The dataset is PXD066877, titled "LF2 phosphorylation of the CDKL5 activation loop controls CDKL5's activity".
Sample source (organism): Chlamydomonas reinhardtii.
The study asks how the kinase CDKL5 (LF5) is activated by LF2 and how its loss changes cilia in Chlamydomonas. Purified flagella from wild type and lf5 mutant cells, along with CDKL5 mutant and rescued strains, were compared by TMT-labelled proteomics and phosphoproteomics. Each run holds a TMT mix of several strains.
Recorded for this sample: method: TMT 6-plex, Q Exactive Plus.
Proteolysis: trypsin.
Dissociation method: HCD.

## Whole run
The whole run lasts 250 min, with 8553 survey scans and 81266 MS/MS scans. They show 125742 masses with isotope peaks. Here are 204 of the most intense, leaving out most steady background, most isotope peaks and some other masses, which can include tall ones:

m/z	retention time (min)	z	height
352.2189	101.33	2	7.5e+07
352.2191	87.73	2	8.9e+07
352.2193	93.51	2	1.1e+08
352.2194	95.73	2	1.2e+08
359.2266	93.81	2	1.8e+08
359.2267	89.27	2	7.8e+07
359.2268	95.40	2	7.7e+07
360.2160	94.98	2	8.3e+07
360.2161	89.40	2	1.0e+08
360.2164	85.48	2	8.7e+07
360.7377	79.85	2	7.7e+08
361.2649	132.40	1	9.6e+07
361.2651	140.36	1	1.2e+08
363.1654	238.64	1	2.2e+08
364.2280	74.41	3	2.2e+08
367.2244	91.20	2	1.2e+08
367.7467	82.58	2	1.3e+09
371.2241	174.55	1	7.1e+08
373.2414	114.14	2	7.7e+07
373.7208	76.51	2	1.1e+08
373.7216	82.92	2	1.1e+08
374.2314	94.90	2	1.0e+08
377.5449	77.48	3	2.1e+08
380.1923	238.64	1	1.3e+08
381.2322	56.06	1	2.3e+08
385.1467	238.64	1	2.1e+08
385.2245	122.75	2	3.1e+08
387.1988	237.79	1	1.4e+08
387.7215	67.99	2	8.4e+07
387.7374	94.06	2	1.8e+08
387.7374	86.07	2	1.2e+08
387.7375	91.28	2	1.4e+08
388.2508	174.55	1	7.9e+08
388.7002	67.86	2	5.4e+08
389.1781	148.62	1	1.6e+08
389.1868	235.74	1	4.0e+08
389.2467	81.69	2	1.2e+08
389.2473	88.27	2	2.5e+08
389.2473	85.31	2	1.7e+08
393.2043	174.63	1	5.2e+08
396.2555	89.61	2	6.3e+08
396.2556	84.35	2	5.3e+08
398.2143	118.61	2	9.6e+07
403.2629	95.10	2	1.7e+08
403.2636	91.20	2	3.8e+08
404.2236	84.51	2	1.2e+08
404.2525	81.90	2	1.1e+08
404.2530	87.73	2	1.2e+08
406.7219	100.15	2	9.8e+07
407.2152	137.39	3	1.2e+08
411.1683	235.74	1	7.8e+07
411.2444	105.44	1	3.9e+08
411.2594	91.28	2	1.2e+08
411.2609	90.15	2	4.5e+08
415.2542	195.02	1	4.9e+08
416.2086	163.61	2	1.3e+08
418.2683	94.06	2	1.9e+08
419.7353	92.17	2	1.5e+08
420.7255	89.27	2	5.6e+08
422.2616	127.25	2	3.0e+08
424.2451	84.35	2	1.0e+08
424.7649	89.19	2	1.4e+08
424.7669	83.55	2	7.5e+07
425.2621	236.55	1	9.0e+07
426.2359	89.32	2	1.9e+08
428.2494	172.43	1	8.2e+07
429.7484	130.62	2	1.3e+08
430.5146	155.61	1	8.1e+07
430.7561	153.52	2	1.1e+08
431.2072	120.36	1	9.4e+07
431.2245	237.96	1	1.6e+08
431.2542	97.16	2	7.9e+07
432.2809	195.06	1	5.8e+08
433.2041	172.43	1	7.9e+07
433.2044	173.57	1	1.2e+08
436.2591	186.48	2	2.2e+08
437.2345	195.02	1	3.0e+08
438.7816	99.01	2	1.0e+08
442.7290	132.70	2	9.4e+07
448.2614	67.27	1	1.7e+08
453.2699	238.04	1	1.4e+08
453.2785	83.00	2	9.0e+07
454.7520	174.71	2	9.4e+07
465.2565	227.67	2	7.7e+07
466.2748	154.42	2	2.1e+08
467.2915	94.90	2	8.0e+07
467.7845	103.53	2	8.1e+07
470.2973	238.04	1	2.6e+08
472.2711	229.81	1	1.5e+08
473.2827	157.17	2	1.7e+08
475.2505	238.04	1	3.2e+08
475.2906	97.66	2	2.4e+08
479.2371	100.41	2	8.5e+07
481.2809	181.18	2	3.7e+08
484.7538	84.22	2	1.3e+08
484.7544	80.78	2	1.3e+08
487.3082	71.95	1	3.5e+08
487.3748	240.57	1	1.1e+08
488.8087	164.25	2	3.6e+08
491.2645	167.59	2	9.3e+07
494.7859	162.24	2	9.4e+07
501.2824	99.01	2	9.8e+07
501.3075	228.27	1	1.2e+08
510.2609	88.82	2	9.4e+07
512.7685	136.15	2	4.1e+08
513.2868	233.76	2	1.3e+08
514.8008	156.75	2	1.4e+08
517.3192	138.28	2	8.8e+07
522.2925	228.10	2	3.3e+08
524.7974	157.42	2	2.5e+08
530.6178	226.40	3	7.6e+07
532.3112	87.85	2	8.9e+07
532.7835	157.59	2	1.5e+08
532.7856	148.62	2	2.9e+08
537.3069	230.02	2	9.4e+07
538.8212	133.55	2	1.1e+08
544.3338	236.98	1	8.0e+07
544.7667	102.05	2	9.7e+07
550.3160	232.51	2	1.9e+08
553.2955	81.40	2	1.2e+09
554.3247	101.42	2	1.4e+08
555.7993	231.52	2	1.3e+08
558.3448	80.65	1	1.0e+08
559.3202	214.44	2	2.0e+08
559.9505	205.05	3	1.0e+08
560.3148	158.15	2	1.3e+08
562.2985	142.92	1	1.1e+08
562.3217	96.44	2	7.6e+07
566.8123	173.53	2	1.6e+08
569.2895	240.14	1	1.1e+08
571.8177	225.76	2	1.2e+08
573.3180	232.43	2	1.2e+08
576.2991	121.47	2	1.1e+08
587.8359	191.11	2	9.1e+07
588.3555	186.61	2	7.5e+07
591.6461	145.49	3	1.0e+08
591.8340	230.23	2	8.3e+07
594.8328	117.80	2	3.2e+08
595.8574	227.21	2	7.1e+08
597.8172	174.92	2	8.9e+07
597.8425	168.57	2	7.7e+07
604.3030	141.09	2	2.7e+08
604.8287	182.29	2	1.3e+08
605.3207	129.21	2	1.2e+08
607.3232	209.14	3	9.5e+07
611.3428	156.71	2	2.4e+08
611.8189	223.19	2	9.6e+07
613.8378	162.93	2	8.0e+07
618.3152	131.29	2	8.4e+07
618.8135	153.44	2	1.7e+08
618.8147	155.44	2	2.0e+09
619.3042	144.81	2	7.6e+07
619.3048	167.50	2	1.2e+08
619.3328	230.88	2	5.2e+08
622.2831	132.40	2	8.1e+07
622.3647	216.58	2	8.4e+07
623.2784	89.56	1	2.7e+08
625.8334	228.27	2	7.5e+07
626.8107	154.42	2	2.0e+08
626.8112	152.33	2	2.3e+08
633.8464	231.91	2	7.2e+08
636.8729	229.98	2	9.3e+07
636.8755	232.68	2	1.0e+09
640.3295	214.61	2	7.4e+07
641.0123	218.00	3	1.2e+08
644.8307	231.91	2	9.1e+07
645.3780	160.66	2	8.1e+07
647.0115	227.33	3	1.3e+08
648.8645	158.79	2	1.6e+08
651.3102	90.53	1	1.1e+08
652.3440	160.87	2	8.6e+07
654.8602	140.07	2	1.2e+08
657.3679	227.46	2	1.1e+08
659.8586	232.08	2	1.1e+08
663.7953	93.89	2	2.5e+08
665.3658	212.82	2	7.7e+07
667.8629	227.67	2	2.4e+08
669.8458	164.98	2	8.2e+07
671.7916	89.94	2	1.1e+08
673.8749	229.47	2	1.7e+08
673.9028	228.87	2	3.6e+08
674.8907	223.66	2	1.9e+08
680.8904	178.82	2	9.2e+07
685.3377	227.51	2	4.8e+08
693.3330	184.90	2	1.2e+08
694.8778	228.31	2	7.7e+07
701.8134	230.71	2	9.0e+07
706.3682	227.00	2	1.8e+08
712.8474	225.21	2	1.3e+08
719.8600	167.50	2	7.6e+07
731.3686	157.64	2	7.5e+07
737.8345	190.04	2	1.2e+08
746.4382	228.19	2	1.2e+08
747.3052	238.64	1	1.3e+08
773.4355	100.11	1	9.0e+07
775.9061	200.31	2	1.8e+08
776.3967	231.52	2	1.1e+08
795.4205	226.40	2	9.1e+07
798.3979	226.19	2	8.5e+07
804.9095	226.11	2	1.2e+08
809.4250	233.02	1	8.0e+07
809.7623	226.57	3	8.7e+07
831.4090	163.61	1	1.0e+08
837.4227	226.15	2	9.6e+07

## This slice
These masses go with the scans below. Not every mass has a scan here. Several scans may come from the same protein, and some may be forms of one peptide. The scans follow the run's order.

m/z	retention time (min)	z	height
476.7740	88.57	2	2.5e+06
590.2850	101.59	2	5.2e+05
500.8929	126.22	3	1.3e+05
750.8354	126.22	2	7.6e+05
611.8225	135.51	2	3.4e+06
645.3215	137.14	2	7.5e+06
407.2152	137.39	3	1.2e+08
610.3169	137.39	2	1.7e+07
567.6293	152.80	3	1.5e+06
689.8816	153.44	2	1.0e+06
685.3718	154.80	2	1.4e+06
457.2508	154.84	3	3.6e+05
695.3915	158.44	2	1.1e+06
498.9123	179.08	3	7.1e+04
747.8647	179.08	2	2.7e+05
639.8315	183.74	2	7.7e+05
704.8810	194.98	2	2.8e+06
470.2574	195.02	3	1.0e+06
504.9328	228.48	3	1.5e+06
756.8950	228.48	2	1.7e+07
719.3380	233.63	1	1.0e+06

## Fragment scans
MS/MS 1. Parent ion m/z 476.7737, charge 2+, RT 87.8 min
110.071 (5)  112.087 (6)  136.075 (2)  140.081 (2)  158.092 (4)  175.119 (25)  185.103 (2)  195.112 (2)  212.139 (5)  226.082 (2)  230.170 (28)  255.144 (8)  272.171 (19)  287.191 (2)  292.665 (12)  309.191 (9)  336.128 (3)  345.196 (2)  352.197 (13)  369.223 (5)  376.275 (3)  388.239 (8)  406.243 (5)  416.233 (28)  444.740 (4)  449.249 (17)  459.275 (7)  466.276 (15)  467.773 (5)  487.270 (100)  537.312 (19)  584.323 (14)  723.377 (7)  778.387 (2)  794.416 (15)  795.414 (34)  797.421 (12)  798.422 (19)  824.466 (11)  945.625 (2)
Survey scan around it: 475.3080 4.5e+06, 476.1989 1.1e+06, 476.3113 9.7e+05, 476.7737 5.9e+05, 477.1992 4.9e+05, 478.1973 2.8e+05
Sequences that fit:
- [TMT6plex]-GEAPPPR (very strong, 99%)
Annotation: 112.087 (immonium R-NH3), 158.092 (y1-NH3), 175.119 (y1), 195.112 (internal PP), 230.170 (tag ion), 255.144 (y2-NH3), 272.171 (y2), 287.191 (b1), 352.197 (y3-NH3), 369.223 (y3), 388.239 (a2), 416.233 (b2), 449.249 (y4-NH3), 459.275 (a3), 466.276 (y4), 467.773 (prec-H2O++), 487.270 (b3), 537.312 (y5), 584.323 (b4)

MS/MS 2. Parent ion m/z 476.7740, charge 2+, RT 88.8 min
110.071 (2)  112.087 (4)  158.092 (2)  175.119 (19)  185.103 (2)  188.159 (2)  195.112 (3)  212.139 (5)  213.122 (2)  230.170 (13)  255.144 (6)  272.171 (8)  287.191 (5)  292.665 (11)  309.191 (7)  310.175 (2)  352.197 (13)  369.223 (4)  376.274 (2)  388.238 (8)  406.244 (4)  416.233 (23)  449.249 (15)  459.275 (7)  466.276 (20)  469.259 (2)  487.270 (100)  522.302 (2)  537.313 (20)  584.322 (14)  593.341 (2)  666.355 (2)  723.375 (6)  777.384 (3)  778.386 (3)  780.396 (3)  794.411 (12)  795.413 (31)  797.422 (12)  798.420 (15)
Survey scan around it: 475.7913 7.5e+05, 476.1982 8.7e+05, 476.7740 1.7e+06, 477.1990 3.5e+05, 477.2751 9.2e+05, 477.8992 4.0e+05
The same precursor as scan 1. Shared peaks include scan 1's b2, b3, b4, y1, y2, y3, y4 and y5.
Sequences that fit:
- [TMT6plex]-GEAPPPR (very strong, 99%)
Annotation: 112.087 (immonium R-NH3), 158.092 (y1-NH3), 175.119 (y1), 195.112 (internal PP), 230.170 (tag ion), 255.144 (y2-NH3), 272.171 (y2), 287.191 (b1), 352.197 (y3-NH3), 369.223 (y3), 388.238 (a2), 416.233 (b2), 449.249 (y4-NH3), 459.275 (a3), 466.276 (y4), 469.259 (b3-H2O), 487.270 (b3), 537.313 (y5), 584.322 (b4), 666.355 (y6)

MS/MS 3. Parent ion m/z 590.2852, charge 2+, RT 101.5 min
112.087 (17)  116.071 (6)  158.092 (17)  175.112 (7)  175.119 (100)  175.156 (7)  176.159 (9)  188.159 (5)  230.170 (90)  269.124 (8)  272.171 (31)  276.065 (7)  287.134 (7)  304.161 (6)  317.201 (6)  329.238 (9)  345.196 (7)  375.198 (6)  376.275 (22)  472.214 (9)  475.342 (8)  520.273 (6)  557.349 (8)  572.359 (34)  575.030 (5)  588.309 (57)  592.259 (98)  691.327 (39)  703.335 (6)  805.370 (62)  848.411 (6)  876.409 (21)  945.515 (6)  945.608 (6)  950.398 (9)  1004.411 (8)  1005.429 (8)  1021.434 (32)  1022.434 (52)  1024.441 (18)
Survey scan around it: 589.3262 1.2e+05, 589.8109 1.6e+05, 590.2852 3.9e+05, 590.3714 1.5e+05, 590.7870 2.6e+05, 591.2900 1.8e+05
Sequences that fit:
- [TMT6plex]-SC[Carbamidomethyl]DVNAER (very strong, 99%)
Annotation: 112.087 (immonium R-NH3), 158.092 (y1-NH3), 175.119 (y1), 230.170 (tag ion), 276.065 (internal C[Carbamidomethyl]D), 287.134 (y2-NH3), 304.161 (y2), 317.201 (b1), 375.198 (y3), 472.214 (y4-NH3), 588.309 (y5), 592.259 (b3), 691.327 (b4), 703.335 (y6), 805.370 (b5), 848.411 (a6), 876.409 (b6)

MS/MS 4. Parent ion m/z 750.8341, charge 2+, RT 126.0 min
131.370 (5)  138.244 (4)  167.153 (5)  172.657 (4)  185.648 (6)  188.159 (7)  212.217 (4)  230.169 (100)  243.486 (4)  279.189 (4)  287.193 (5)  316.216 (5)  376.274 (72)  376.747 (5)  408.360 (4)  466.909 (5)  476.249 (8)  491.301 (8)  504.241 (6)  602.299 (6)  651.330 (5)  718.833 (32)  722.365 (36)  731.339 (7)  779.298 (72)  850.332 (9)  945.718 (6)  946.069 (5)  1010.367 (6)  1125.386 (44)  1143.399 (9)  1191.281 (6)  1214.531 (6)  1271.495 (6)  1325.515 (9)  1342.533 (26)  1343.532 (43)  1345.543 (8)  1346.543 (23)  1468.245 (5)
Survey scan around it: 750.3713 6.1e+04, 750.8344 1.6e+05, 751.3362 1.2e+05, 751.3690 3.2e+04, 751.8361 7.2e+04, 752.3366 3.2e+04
Sequences that fit:
- [TMT6plex]-GGC[Carbamidomethyl]C[Carbamidomethyl]DAC[Carbamidomethyl]DK[TMT6plex] (strong, 85%)
Annotation: 230.169 (tag ion), 287.193 (b1), 316.216 (a2), 376.274 (y1), 476.249 (a3), 491.301 (y2), 504.241 (b3), 651.330 (y3), 722.365 (y4), 779.298 (b5), 850.332 (b6), 1010.367 (b7), 1125.386 (b8)

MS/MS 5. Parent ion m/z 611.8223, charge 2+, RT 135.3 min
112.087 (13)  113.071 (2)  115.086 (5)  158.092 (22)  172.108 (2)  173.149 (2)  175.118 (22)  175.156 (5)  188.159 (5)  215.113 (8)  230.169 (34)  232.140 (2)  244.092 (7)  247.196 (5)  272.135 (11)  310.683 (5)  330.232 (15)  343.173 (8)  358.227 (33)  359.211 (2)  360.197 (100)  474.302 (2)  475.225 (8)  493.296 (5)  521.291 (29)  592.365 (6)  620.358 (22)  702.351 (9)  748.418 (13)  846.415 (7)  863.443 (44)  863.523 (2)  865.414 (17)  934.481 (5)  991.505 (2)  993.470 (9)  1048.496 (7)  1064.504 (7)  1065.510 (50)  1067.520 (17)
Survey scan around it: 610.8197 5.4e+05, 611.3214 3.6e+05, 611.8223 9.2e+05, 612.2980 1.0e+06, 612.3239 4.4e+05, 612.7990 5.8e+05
Sequences that fit:
- [TMT6plex]-QYVQDAGGR (very strong, 99%)
Annotation: 112.087 (immonium R-NH3), 158.092 (y1-NH3), 175.118 (y1), 215.113 (y2-NH3), 230.169 (tag ion), 232.140 (y2), 244.092 (internal QD), 272.135 (y3-NH3), 330.232 (a1), 343.173 (y4-NH3), 358.227 (b1), 360.197 (y4), 475.225 (y5), 493.296 (a2), 521.291 (b2), 592.365 (a3), 620.358 (b3), 702.351 (y7), 748.418 (b4), 846.415 (b5-NH3), 863.443 (b5), 865.414 (y8), 934.481 (b6), 991.505 (b7)

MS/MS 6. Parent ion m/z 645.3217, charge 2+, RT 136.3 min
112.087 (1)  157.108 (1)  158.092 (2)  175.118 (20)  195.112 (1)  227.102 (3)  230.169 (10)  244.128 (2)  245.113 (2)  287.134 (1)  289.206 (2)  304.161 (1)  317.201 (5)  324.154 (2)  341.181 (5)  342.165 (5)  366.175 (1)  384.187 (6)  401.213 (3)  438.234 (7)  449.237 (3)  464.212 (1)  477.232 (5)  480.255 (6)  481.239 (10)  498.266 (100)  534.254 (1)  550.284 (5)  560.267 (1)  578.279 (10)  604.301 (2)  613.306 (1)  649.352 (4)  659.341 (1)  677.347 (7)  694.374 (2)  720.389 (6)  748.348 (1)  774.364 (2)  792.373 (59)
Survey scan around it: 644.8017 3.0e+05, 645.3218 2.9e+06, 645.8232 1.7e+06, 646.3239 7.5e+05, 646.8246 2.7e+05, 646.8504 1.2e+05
Sequences that fit:
- [TMT6plex]-SC[Carbamidomethyl]TVDPPER (very strong, 99%)
Annotation: 112.087 (immonium R-NH3), 157.108 (y1-H2O), 158.092 (y1-NH3), 175.118 (y1), 195.112 (internal PP), 227.102 (internal PE), 230.169 (tag ion), 287.134 (y2-NH3), 289.206 (a1), 304.161 (y2), 317.201 (b1), 324.154 (internal PPE), 384.187 (y3-NH3), 401.213 (y3), 449.237 (a2), 477.232 (b2), 480.255 (y4-H2O), 481.239 (y4-NH3), 498.266 (y4), 550.284 (a3), 560.267 (b3-H2O), 578.279 (b3), 649.352 (a4), 659.341 (b4-H2O), 677.347 (b4), 774.364 (b5-H2O), 792.373 (b5)

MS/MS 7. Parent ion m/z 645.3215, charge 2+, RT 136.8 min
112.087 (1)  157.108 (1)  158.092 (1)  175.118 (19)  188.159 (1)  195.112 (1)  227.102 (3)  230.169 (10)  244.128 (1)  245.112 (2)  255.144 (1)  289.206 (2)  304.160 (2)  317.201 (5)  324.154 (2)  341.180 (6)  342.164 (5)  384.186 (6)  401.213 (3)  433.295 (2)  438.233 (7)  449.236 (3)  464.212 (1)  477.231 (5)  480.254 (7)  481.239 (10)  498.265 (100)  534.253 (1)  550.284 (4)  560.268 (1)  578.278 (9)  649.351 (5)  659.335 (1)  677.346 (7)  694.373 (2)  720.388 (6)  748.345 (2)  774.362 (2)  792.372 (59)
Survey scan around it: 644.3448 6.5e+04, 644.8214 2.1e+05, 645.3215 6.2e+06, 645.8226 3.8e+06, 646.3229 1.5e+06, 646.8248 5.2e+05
The same precursor as scan 6. The peaks in common include scan 6's b2, b3, b4, b5, y1, y2, y3 and y4.
Sequences that fit:
- [TMT6plex]-SC[Carbamidomethyl]TVDPPER (very strong, 99%)
Annotation: 112.087 (immonium R-NH3), 157.108 (y1-H2O), 158.092 (y1-NH3), 175.118 (y1), 195.112 (internal PP), 227.102 (internal PE), 230.169 (tag ion), 289.206 (a1), 304.160 (y2), 317.201 (b1), 324.154 (internal PPE), 384.186 (y3-NH3), 401.213 (y3), 449.236 (a2), 477.231 (b2), 480.254 (y4-H2O), 481.239 (y4-NH3), 498.265 (y4), 550.284 (a3), 560.268 (b3-H2O), 578.278 (b3), 649.351 (a4), 659.335 (b4-H2O), 677.346 (b4), 774.362 (b5-H2O), 792.372 (b5)

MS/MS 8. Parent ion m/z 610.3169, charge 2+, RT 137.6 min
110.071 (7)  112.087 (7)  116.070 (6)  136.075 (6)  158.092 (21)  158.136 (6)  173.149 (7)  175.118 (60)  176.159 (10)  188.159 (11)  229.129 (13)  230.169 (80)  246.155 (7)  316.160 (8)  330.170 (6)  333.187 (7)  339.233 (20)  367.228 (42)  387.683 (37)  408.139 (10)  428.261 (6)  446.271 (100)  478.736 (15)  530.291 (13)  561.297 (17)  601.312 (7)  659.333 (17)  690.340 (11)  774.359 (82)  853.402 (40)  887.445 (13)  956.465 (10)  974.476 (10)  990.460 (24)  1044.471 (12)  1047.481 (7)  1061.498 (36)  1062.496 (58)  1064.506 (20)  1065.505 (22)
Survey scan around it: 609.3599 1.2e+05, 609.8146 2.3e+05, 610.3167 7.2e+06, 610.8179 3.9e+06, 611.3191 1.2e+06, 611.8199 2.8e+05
Sequences that fit:
- [TMT6plex]-HYEDLSAR (very strong, 99%)
Annotation: 110.071 (immonium H), 112.087 (immonium R-NH3), 136.075 (immonium Y), 158.092 (y1-NH3), 175.118 (y1), 229.129 (y2-NH3), 230.169 (tag ion), 246.155 (y2), 316.160 (y3-NH3), 333.187 (y3), 339.233 (a1), 367.228 (b1), 387.683 (b4++), 408.139 (internal YED), 428.261 (y4-H2O), 446.271 (y4), 478.736 (b6-H2O++), 530.291 (b2), 561.297 (y5), 601.312 (prec-H2O++), 659.333 (b3), 690.340 (y6), 774.359 (b4), 853.402 (y7), 887.445 (b5), 956.465 (b6-H2O), 974.476 (b6)

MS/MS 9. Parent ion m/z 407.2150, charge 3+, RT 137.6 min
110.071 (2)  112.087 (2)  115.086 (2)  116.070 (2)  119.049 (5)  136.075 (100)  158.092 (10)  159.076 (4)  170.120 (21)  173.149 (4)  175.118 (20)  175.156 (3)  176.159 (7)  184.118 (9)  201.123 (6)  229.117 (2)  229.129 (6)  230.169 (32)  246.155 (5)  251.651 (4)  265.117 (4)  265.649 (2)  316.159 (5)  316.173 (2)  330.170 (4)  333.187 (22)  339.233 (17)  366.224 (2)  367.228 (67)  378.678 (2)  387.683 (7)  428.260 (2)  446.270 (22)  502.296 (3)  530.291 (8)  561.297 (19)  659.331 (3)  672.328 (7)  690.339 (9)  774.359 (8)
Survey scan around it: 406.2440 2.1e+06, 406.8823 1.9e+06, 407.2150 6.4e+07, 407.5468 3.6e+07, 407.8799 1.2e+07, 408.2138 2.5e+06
The same neutral mass as scan 8, in a different charge state and at about the same time. The peaks in common include that scan's b4, b4++, y1, y2, y3, y4, y5 and y6.
Sequences that fit:
- [TMT6plex]-HYEDLSAR (very strong, 99%)
Annotation: 110.071 (immonium H), 112.087 (immonium R-NH3), 136.075 (immonium Y), 158.092 (y1-NH3), 159.076 (internal SA), 175.118 (y1), 184.118 (b1++), 201.123 (internal LS), 229.117 (internal DL), 229.129 (y2-NH3), 230.169 (tag ion), 246.155 (y2), 265.649 (b2++), 316.159 (y3-NH3), 330.170 (b3++), 333.187 (y3), 339.233 (a1), 367.228 (b1), 378.678 (b4-H2O++), 387.683 (b4++), 428.260 (y4-H2O), 446.270 (y4), 502.296 (a2), 530.291 (b2), 561.297 (y5), 659.331 (b3), 672.328 (y6-H2O), 690.339 (y6), 774.359 (b4)

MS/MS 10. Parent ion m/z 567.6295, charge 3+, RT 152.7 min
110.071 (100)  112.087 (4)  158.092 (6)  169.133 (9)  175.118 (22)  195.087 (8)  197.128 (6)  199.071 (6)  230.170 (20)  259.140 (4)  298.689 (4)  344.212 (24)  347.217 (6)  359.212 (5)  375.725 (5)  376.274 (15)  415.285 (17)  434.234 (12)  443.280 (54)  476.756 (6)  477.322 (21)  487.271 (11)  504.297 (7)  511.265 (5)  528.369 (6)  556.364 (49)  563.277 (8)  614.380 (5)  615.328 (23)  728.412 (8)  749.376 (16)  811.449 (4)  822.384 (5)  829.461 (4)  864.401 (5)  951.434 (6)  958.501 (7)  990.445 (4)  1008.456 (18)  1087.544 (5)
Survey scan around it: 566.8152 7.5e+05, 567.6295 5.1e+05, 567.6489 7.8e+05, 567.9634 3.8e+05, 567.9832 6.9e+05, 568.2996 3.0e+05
Sequences that fit:
- [TMT6plex]-NVIHGSDSVESATR (very strong, 99%)
Annotation: 110.071 (immonium H), 112.087 (immonium R-NH3), 158.092 (y1-NH3), 175.118 (y1), 195.087 (internal HG), 230.170 (tag ion), 259.140 (y2-NH3), 344.212 (b1), 347.217 (b4++), 375.725 (b5++), 415.285 (a2), 434.234 (y4), 443.280 (b2), 476.756 (b7++), 511.265 (b8-H2O++), 528.369 (a3), 556.364 (b3), 563.277 (y5), 749.376 (y7), 864.401 (y8), 951.434 (y9), 990.445 (y10-H2O), 1008.456 (y10)
Probable second peptide in the scan: [TMT6plex]-EQQLTEEHTK[TMT6plex], charge 3, m/z 567.65; its peaks: 376.274 (y1), 477.322 (y2), 487.271 (b2), 614.380 (y3), 615.328 (b3), 728.412 (b4), 829.461 (b5), 958.501 (b6), 1087.544 (b7)

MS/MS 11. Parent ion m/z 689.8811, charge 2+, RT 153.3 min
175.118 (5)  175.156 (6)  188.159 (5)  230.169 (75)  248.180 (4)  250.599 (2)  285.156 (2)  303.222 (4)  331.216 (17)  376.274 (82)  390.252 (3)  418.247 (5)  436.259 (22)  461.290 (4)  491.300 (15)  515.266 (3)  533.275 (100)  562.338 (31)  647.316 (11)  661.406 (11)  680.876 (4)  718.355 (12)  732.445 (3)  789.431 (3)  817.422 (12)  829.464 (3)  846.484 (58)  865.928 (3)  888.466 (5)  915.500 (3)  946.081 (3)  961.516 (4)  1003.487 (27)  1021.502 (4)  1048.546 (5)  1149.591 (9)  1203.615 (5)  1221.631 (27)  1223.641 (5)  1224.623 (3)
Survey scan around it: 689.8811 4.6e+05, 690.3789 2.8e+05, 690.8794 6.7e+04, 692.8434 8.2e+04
Sequences that fit:
- [TMT6plex]-TSDNAVADK[TMT6plex] (very strong, 99%)
Annotation: 230.169 (tag ion), 285.156 (internal NAV), 303.222 (a1), 331.216 (b1), 376.274 (y1), 390.252 (a2), 418.247 (b2), 491.300 (y2), 515.266 (b3-H2O), 533.275 (b3), 562.338 (y3), 647.316 (b4), 661.406 (y4), 680.876 (prec-H2O++), 718.355 (b5), 732.445 (y5), 789.431 (a6), 817.422 (b6), 829.464 (y6-NH3), 846.484 (y6), 888.466 (b7), 961.516 (y7), 1003.487 (b8), 1048.546 (y8)

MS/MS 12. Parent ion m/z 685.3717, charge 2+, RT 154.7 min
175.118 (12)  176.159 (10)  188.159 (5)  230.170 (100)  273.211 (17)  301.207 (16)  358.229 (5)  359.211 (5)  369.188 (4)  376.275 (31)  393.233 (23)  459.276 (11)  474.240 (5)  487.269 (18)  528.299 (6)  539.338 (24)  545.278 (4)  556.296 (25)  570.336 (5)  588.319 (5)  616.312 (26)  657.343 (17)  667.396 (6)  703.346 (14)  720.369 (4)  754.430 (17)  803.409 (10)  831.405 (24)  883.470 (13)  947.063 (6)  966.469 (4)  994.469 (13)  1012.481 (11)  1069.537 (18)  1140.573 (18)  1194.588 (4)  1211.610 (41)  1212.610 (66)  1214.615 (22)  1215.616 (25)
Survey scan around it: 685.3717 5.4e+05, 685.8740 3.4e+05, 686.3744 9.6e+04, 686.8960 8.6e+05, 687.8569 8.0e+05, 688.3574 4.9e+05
Sequences that fit:
- [TMT6plex]-AGEESQYK[TMT6plex] (very strong, 99%)
Annotation: 230.170 (tag ion), 273.211 (a1), 301.207 (b1), 358.229 (b2), 376.275 (y1), 459.276 (a3), 487.269 (b3), 539.338 (y2), 588.319 (a4), 616.312 (b4), 667.396 (y3), 703.346 (b5), 754.430 (y4), 803.409 (a6), 831.405 (b6), 883.470 (y5), 966.469 (a7), 994.469 (b7), 1069.537 (y7)

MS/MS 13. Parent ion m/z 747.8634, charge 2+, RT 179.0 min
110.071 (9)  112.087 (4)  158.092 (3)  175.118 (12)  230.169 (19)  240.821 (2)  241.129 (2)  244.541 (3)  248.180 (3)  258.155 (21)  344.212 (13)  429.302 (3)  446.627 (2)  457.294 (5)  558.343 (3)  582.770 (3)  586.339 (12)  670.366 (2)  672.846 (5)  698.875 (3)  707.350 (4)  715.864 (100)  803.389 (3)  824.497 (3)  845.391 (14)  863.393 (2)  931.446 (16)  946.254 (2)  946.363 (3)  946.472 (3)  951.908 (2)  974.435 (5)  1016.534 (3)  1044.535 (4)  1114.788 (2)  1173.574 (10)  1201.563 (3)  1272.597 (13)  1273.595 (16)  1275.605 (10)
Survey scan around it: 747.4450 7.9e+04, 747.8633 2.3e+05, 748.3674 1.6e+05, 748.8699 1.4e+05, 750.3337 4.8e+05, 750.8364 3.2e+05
Sequences that fit:
- [TMT6plex]-NLEGC[Carbamidomethyl]QIEM[Oxidation]R (strong, 90%)
Annotation: 112.087 (immonium R-NH3), 158.092 (y1-NH3), 175.118 (y1), 230.169 (tag ion), 258.155 (y2-CH4SO), 344.212 (b1), 429.302 (a2), 457.294 (b2), 558.343 (a3), 586.339 (b3), 715.864 (prec-CH4SO++), 803.389 (b5), 845.391 (y7-CH4SO), 931.446 (b6), 974.435 (y8-CH4SO), 1016.534 (a7), 1044.535 (b7), 1173.574 (b8)

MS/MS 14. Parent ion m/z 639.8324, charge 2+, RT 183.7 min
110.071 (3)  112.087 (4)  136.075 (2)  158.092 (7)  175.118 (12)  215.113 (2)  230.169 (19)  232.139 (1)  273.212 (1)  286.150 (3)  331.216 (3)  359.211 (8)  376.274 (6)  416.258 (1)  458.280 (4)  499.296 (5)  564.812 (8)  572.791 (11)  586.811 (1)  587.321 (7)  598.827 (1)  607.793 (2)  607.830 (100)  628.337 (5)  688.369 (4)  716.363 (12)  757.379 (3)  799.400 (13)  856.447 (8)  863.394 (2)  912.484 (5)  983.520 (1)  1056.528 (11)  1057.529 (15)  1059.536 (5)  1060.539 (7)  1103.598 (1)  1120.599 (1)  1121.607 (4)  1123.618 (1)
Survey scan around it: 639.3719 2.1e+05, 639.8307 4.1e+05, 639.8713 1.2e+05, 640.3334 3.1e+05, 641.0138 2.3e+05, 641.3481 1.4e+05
Sequences that fit:
- [TMT6plex]-EVEEM[Oxidation]LAGR (strong, 95%)
Annotation: 112.087 (immonium R-NH3), 158.092 (y1-NH3), 175.118 (y1), 215.113 (y2-NH3), 230.169 (tag ion), 232.139 (y2), 286.150 (y3-NH3), 331.216 (a1), 359.211 (b1), 416.258 (y4), 458.280 (b2), 499.296 (y5-CH4SO), 587.321 (b3), 607.830 (prec-CH4SO++), 628.337 (y6-CH4SO), 688.369 (a4), 716.363 (b4), 757.379 (y7-CH4SO), 799.400 (b5-CH4SO), 856.447 (y8-CH4SO), 863.394 (b5), 912.484 (b6-CH4SO), 983.520 (b7-CH4SO)

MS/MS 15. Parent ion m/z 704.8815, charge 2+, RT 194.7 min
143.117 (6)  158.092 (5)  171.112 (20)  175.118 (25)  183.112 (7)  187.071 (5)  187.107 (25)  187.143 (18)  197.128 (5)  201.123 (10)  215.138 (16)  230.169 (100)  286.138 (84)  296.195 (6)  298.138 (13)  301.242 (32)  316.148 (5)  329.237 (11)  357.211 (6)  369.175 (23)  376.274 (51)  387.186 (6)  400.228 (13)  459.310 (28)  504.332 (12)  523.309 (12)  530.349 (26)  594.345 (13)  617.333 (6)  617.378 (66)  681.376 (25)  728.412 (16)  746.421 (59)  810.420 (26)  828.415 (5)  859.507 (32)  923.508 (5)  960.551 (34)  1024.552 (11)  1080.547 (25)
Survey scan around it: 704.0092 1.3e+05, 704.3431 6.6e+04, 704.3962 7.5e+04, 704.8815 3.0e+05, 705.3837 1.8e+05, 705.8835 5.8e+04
Sequences that fit:
- VADVTLESAM[Oxidation]K[TMT6plex] (very strong, 99%)
Annotation: 143.117 (a2), 171.112 (b2), 230.169 (tag ion), 286.138 (b3), 298.138 (internal DVT-H2O), 316.148 (internal DVT), 376.274 (y1), 387.186 (internal ADVT), 459.310 (y2-CH4SO), 523.309 (y2), 530.349 (y3-CH4SO), 594.345 (y3), 617.378 (y4-CH4SO), 681.376 (y4), 746.421 (y5-CH4SO), 810.420 (y5), 859.507 (y6-CH4SO), 923.508 (y6), 960.551 (y7-CH4SO), 1024.552 (y7)

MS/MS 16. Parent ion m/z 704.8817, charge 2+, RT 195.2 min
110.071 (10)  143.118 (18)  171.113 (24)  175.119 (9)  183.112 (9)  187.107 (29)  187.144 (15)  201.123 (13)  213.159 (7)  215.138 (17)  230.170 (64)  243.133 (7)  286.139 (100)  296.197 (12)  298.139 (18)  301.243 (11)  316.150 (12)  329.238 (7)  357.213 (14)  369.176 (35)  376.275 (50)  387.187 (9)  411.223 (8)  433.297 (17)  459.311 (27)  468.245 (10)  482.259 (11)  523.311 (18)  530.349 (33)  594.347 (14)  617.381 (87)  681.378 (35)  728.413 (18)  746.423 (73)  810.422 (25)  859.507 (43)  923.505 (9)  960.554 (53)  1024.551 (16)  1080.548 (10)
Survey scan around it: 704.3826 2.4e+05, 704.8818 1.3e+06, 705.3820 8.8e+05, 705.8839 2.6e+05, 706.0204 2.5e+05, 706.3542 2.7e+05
The same precursor as scan 15. Shared peaks include that scan's b3, y1, y2, y3, y4, y5, y6 and y7.
Sequences that fit:
- VADVTLESAM[Oxidation]K[TMT6plex] (very strong, 99%)
Annotation: 143.118 (a2), 171.113 (b2), 230.170 (tag ion), 286.139 (b3), 298.139 (internal DVT-H2O), 316.150 (internal DVT), 376.275 (y1), 387.187 (internal ADVT), 459.311 (y2-CH4SO), 468.245 (b5-H2O), 523.311 (y2), 530.349 (y3-CH4SO), 594.347 (y3), 617.381 (y4-CH4SO), 681.378 (y4), 746.423 (y5-CH4SO), 810.422 (y5), 859.507 (y6-CH4SO), 923.505 (y6), 960.554 (y7-CH4SO), 1024.551 (y7)

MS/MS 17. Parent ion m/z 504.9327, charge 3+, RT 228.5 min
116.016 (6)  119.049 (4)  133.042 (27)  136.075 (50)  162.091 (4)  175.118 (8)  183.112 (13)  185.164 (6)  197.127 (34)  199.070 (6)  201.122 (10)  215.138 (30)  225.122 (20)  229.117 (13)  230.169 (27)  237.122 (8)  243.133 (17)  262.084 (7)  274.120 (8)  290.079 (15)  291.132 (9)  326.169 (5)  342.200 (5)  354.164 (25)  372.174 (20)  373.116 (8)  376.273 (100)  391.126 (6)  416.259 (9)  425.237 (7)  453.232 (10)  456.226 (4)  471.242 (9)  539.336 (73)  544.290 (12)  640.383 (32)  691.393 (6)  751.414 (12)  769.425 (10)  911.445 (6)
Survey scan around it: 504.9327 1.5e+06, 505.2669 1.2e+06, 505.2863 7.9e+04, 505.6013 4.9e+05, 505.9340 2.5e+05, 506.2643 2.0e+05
Sequences that fit:
- ELEVIC[Carbamidomethyl]ETYK[TMT6plex] (very strong, 99%)
Annotation: 133.042 (immonium C(cam)), 136.075 (immonium Y), 201.122 (internal EV-CO), 215.138 (a2), 225.122 (b2-H2O), 229.117 (internal EV), 230.169 (tag ion), 243.133 (b2), 262.084 (internal C[Carbamidomethyl]E-CO), 274.120 (internal IC[Carbamidomethyl]), 290.079 (internal C[Carbamidomethyl]E), 342.200 (internal LEV), 354.164 (b3-H2O), 372.174 (b3), 373.116 (internal C[Carbamidomethyl]ET-H2O), 376.273 (y1), 391.126 (internal C[Carbamidomethyl]ET), 453.232 (b4-H2O), 456.226 (y5-H2O++), 471.242 (b4), 539.336 (y2), 640.383 (y3), 751.414 (y4-H2O), 769.425 (y4), 911.445 (y5-H2O)

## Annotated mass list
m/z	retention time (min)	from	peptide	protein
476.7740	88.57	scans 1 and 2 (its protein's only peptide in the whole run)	[TMT6plex]-GEAPPPR	Guanylate cyclase domain-containing protein (A0A2K3DXT9) (rests on one peptide)
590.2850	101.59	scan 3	[TMT6plex]-SC[Carbamidomethyl]DVNAER	RabGAP/TBC protein (A0ABF7PHG5)
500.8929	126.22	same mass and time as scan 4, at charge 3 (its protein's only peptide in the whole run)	[TMT6plex]-GGC[Carbamidomethyl]C[Carbamidomethyl]DAC[Carbamidomethyl]DK[TMT6plex]	Uncharacterized protein (A0A2K3DGA2) (rests on one peptide)
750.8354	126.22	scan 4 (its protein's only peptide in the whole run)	[TMT6plex]-GGC[Carbamidomethyl]C[Carbamidomethyl]DAC[Carbamidomethyl]DK[TMT6plex]	Uncharacterized protein (A0A2K3DGA2) (rests on one peptide)
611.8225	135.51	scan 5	[TMT6plex]-QYVQDAGGR	Flagellar associated protein (A0A2K3E0J7)
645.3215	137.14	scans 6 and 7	[TMT6plex]-SC[Carbamidomethyl]TVDPPER	Uncharacterized protein (A8JDK1)
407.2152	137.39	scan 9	[TMT6plex]-HYEDLSAR	Nucleoside diphosphate kinase (A8J9H8)
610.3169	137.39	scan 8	[TMT6plex]-HYEDLSAR	Nucleoside diphosphate kinase (A8J9H8)
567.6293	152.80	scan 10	[TMT6plex]-NVIHGSDSVESATR	Nucleoside diphosphate kinase (A8J9H8)
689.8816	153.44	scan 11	[TMT6plex]-TSDNAVADK[TMT6plex]	Flagellar associated protein (A0A2K3E0J7)
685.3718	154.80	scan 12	[TMT6plex]-AGEESQYK[TMT6plex]	RabGAP/TBC protein (A0ABF7PHG5)
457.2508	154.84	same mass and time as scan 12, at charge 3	[TMT6plex]-AGEESQYK[TMT6plex]	RabGAP/TBC protein (A0ABF7PHG5)
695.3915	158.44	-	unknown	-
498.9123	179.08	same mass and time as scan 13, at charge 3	[TMT6plex]-NLEGC[Carbamidomethyl]QIEM[Oxidation]R	RabGAP/TBC protein (A0ABF7PHG5)
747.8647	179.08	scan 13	[TMT6plex]-NLEGC[Carbamidomethyl]QIEM[Oxidation]R	RabGAP/TBC protein (A0ABF7PHG5)
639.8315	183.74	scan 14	[TMT6plex]-EVEEM[Oxidation]LAGR	RabGAP/TBC protein (A0ABF7PHG5)
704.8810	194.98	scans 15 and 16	VADVTLESAM[Oxidation]K[TMT6plex]	Uncharacterized protein (A8JDK1)
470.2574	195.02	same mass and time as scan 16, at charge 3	VADVTLESAM[Oxidation]K[TMT6plex]	Uncharacterized protein (A8JDK1)
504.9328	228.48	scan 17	ELEVIC[Carbamidomethyl]ETYK[TMT6plex]	Uncharacterized protein (A8JDK1)
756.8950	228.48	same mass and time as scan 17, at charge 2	ELEVIC[Carbamidomethyl]ETYK[TMT6plex]	Uncharacterized protein (A8JDK1)
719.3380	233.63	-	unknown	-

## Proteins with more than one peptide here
- Scans 3, 12, 13 and 14: 4 peptides of RabGAP/TBC protein (CHLREDRAFT_195581, A0ABF7PHG5). These scans cover residues 28-35, 97-104, 188-197 and 324-332 of its 462 residues.
- Scans 5 and 11: 2 peptides of Flagellar associated protein (CHLRE_02g081050v5, A0A2K3E0J7). These scans cover residues 165-173 and 283-291 of its 529 residues.
- Scans 6, 7, 15, 16 and 17: 3 peptides of Uncharacterized protein (CHLRE_02g142126v5, A8JDK1). These scans cover residues 2-12, 62-71 and 218-226 of its 230 residues.
- Scans 8, 9 and 10: 2 peptides of Nucleoside diphosphate kinase (CHLRE_16g650550v5, A8J9H8). These scans cover residues 50-57 and 114-127 of its 150 residues.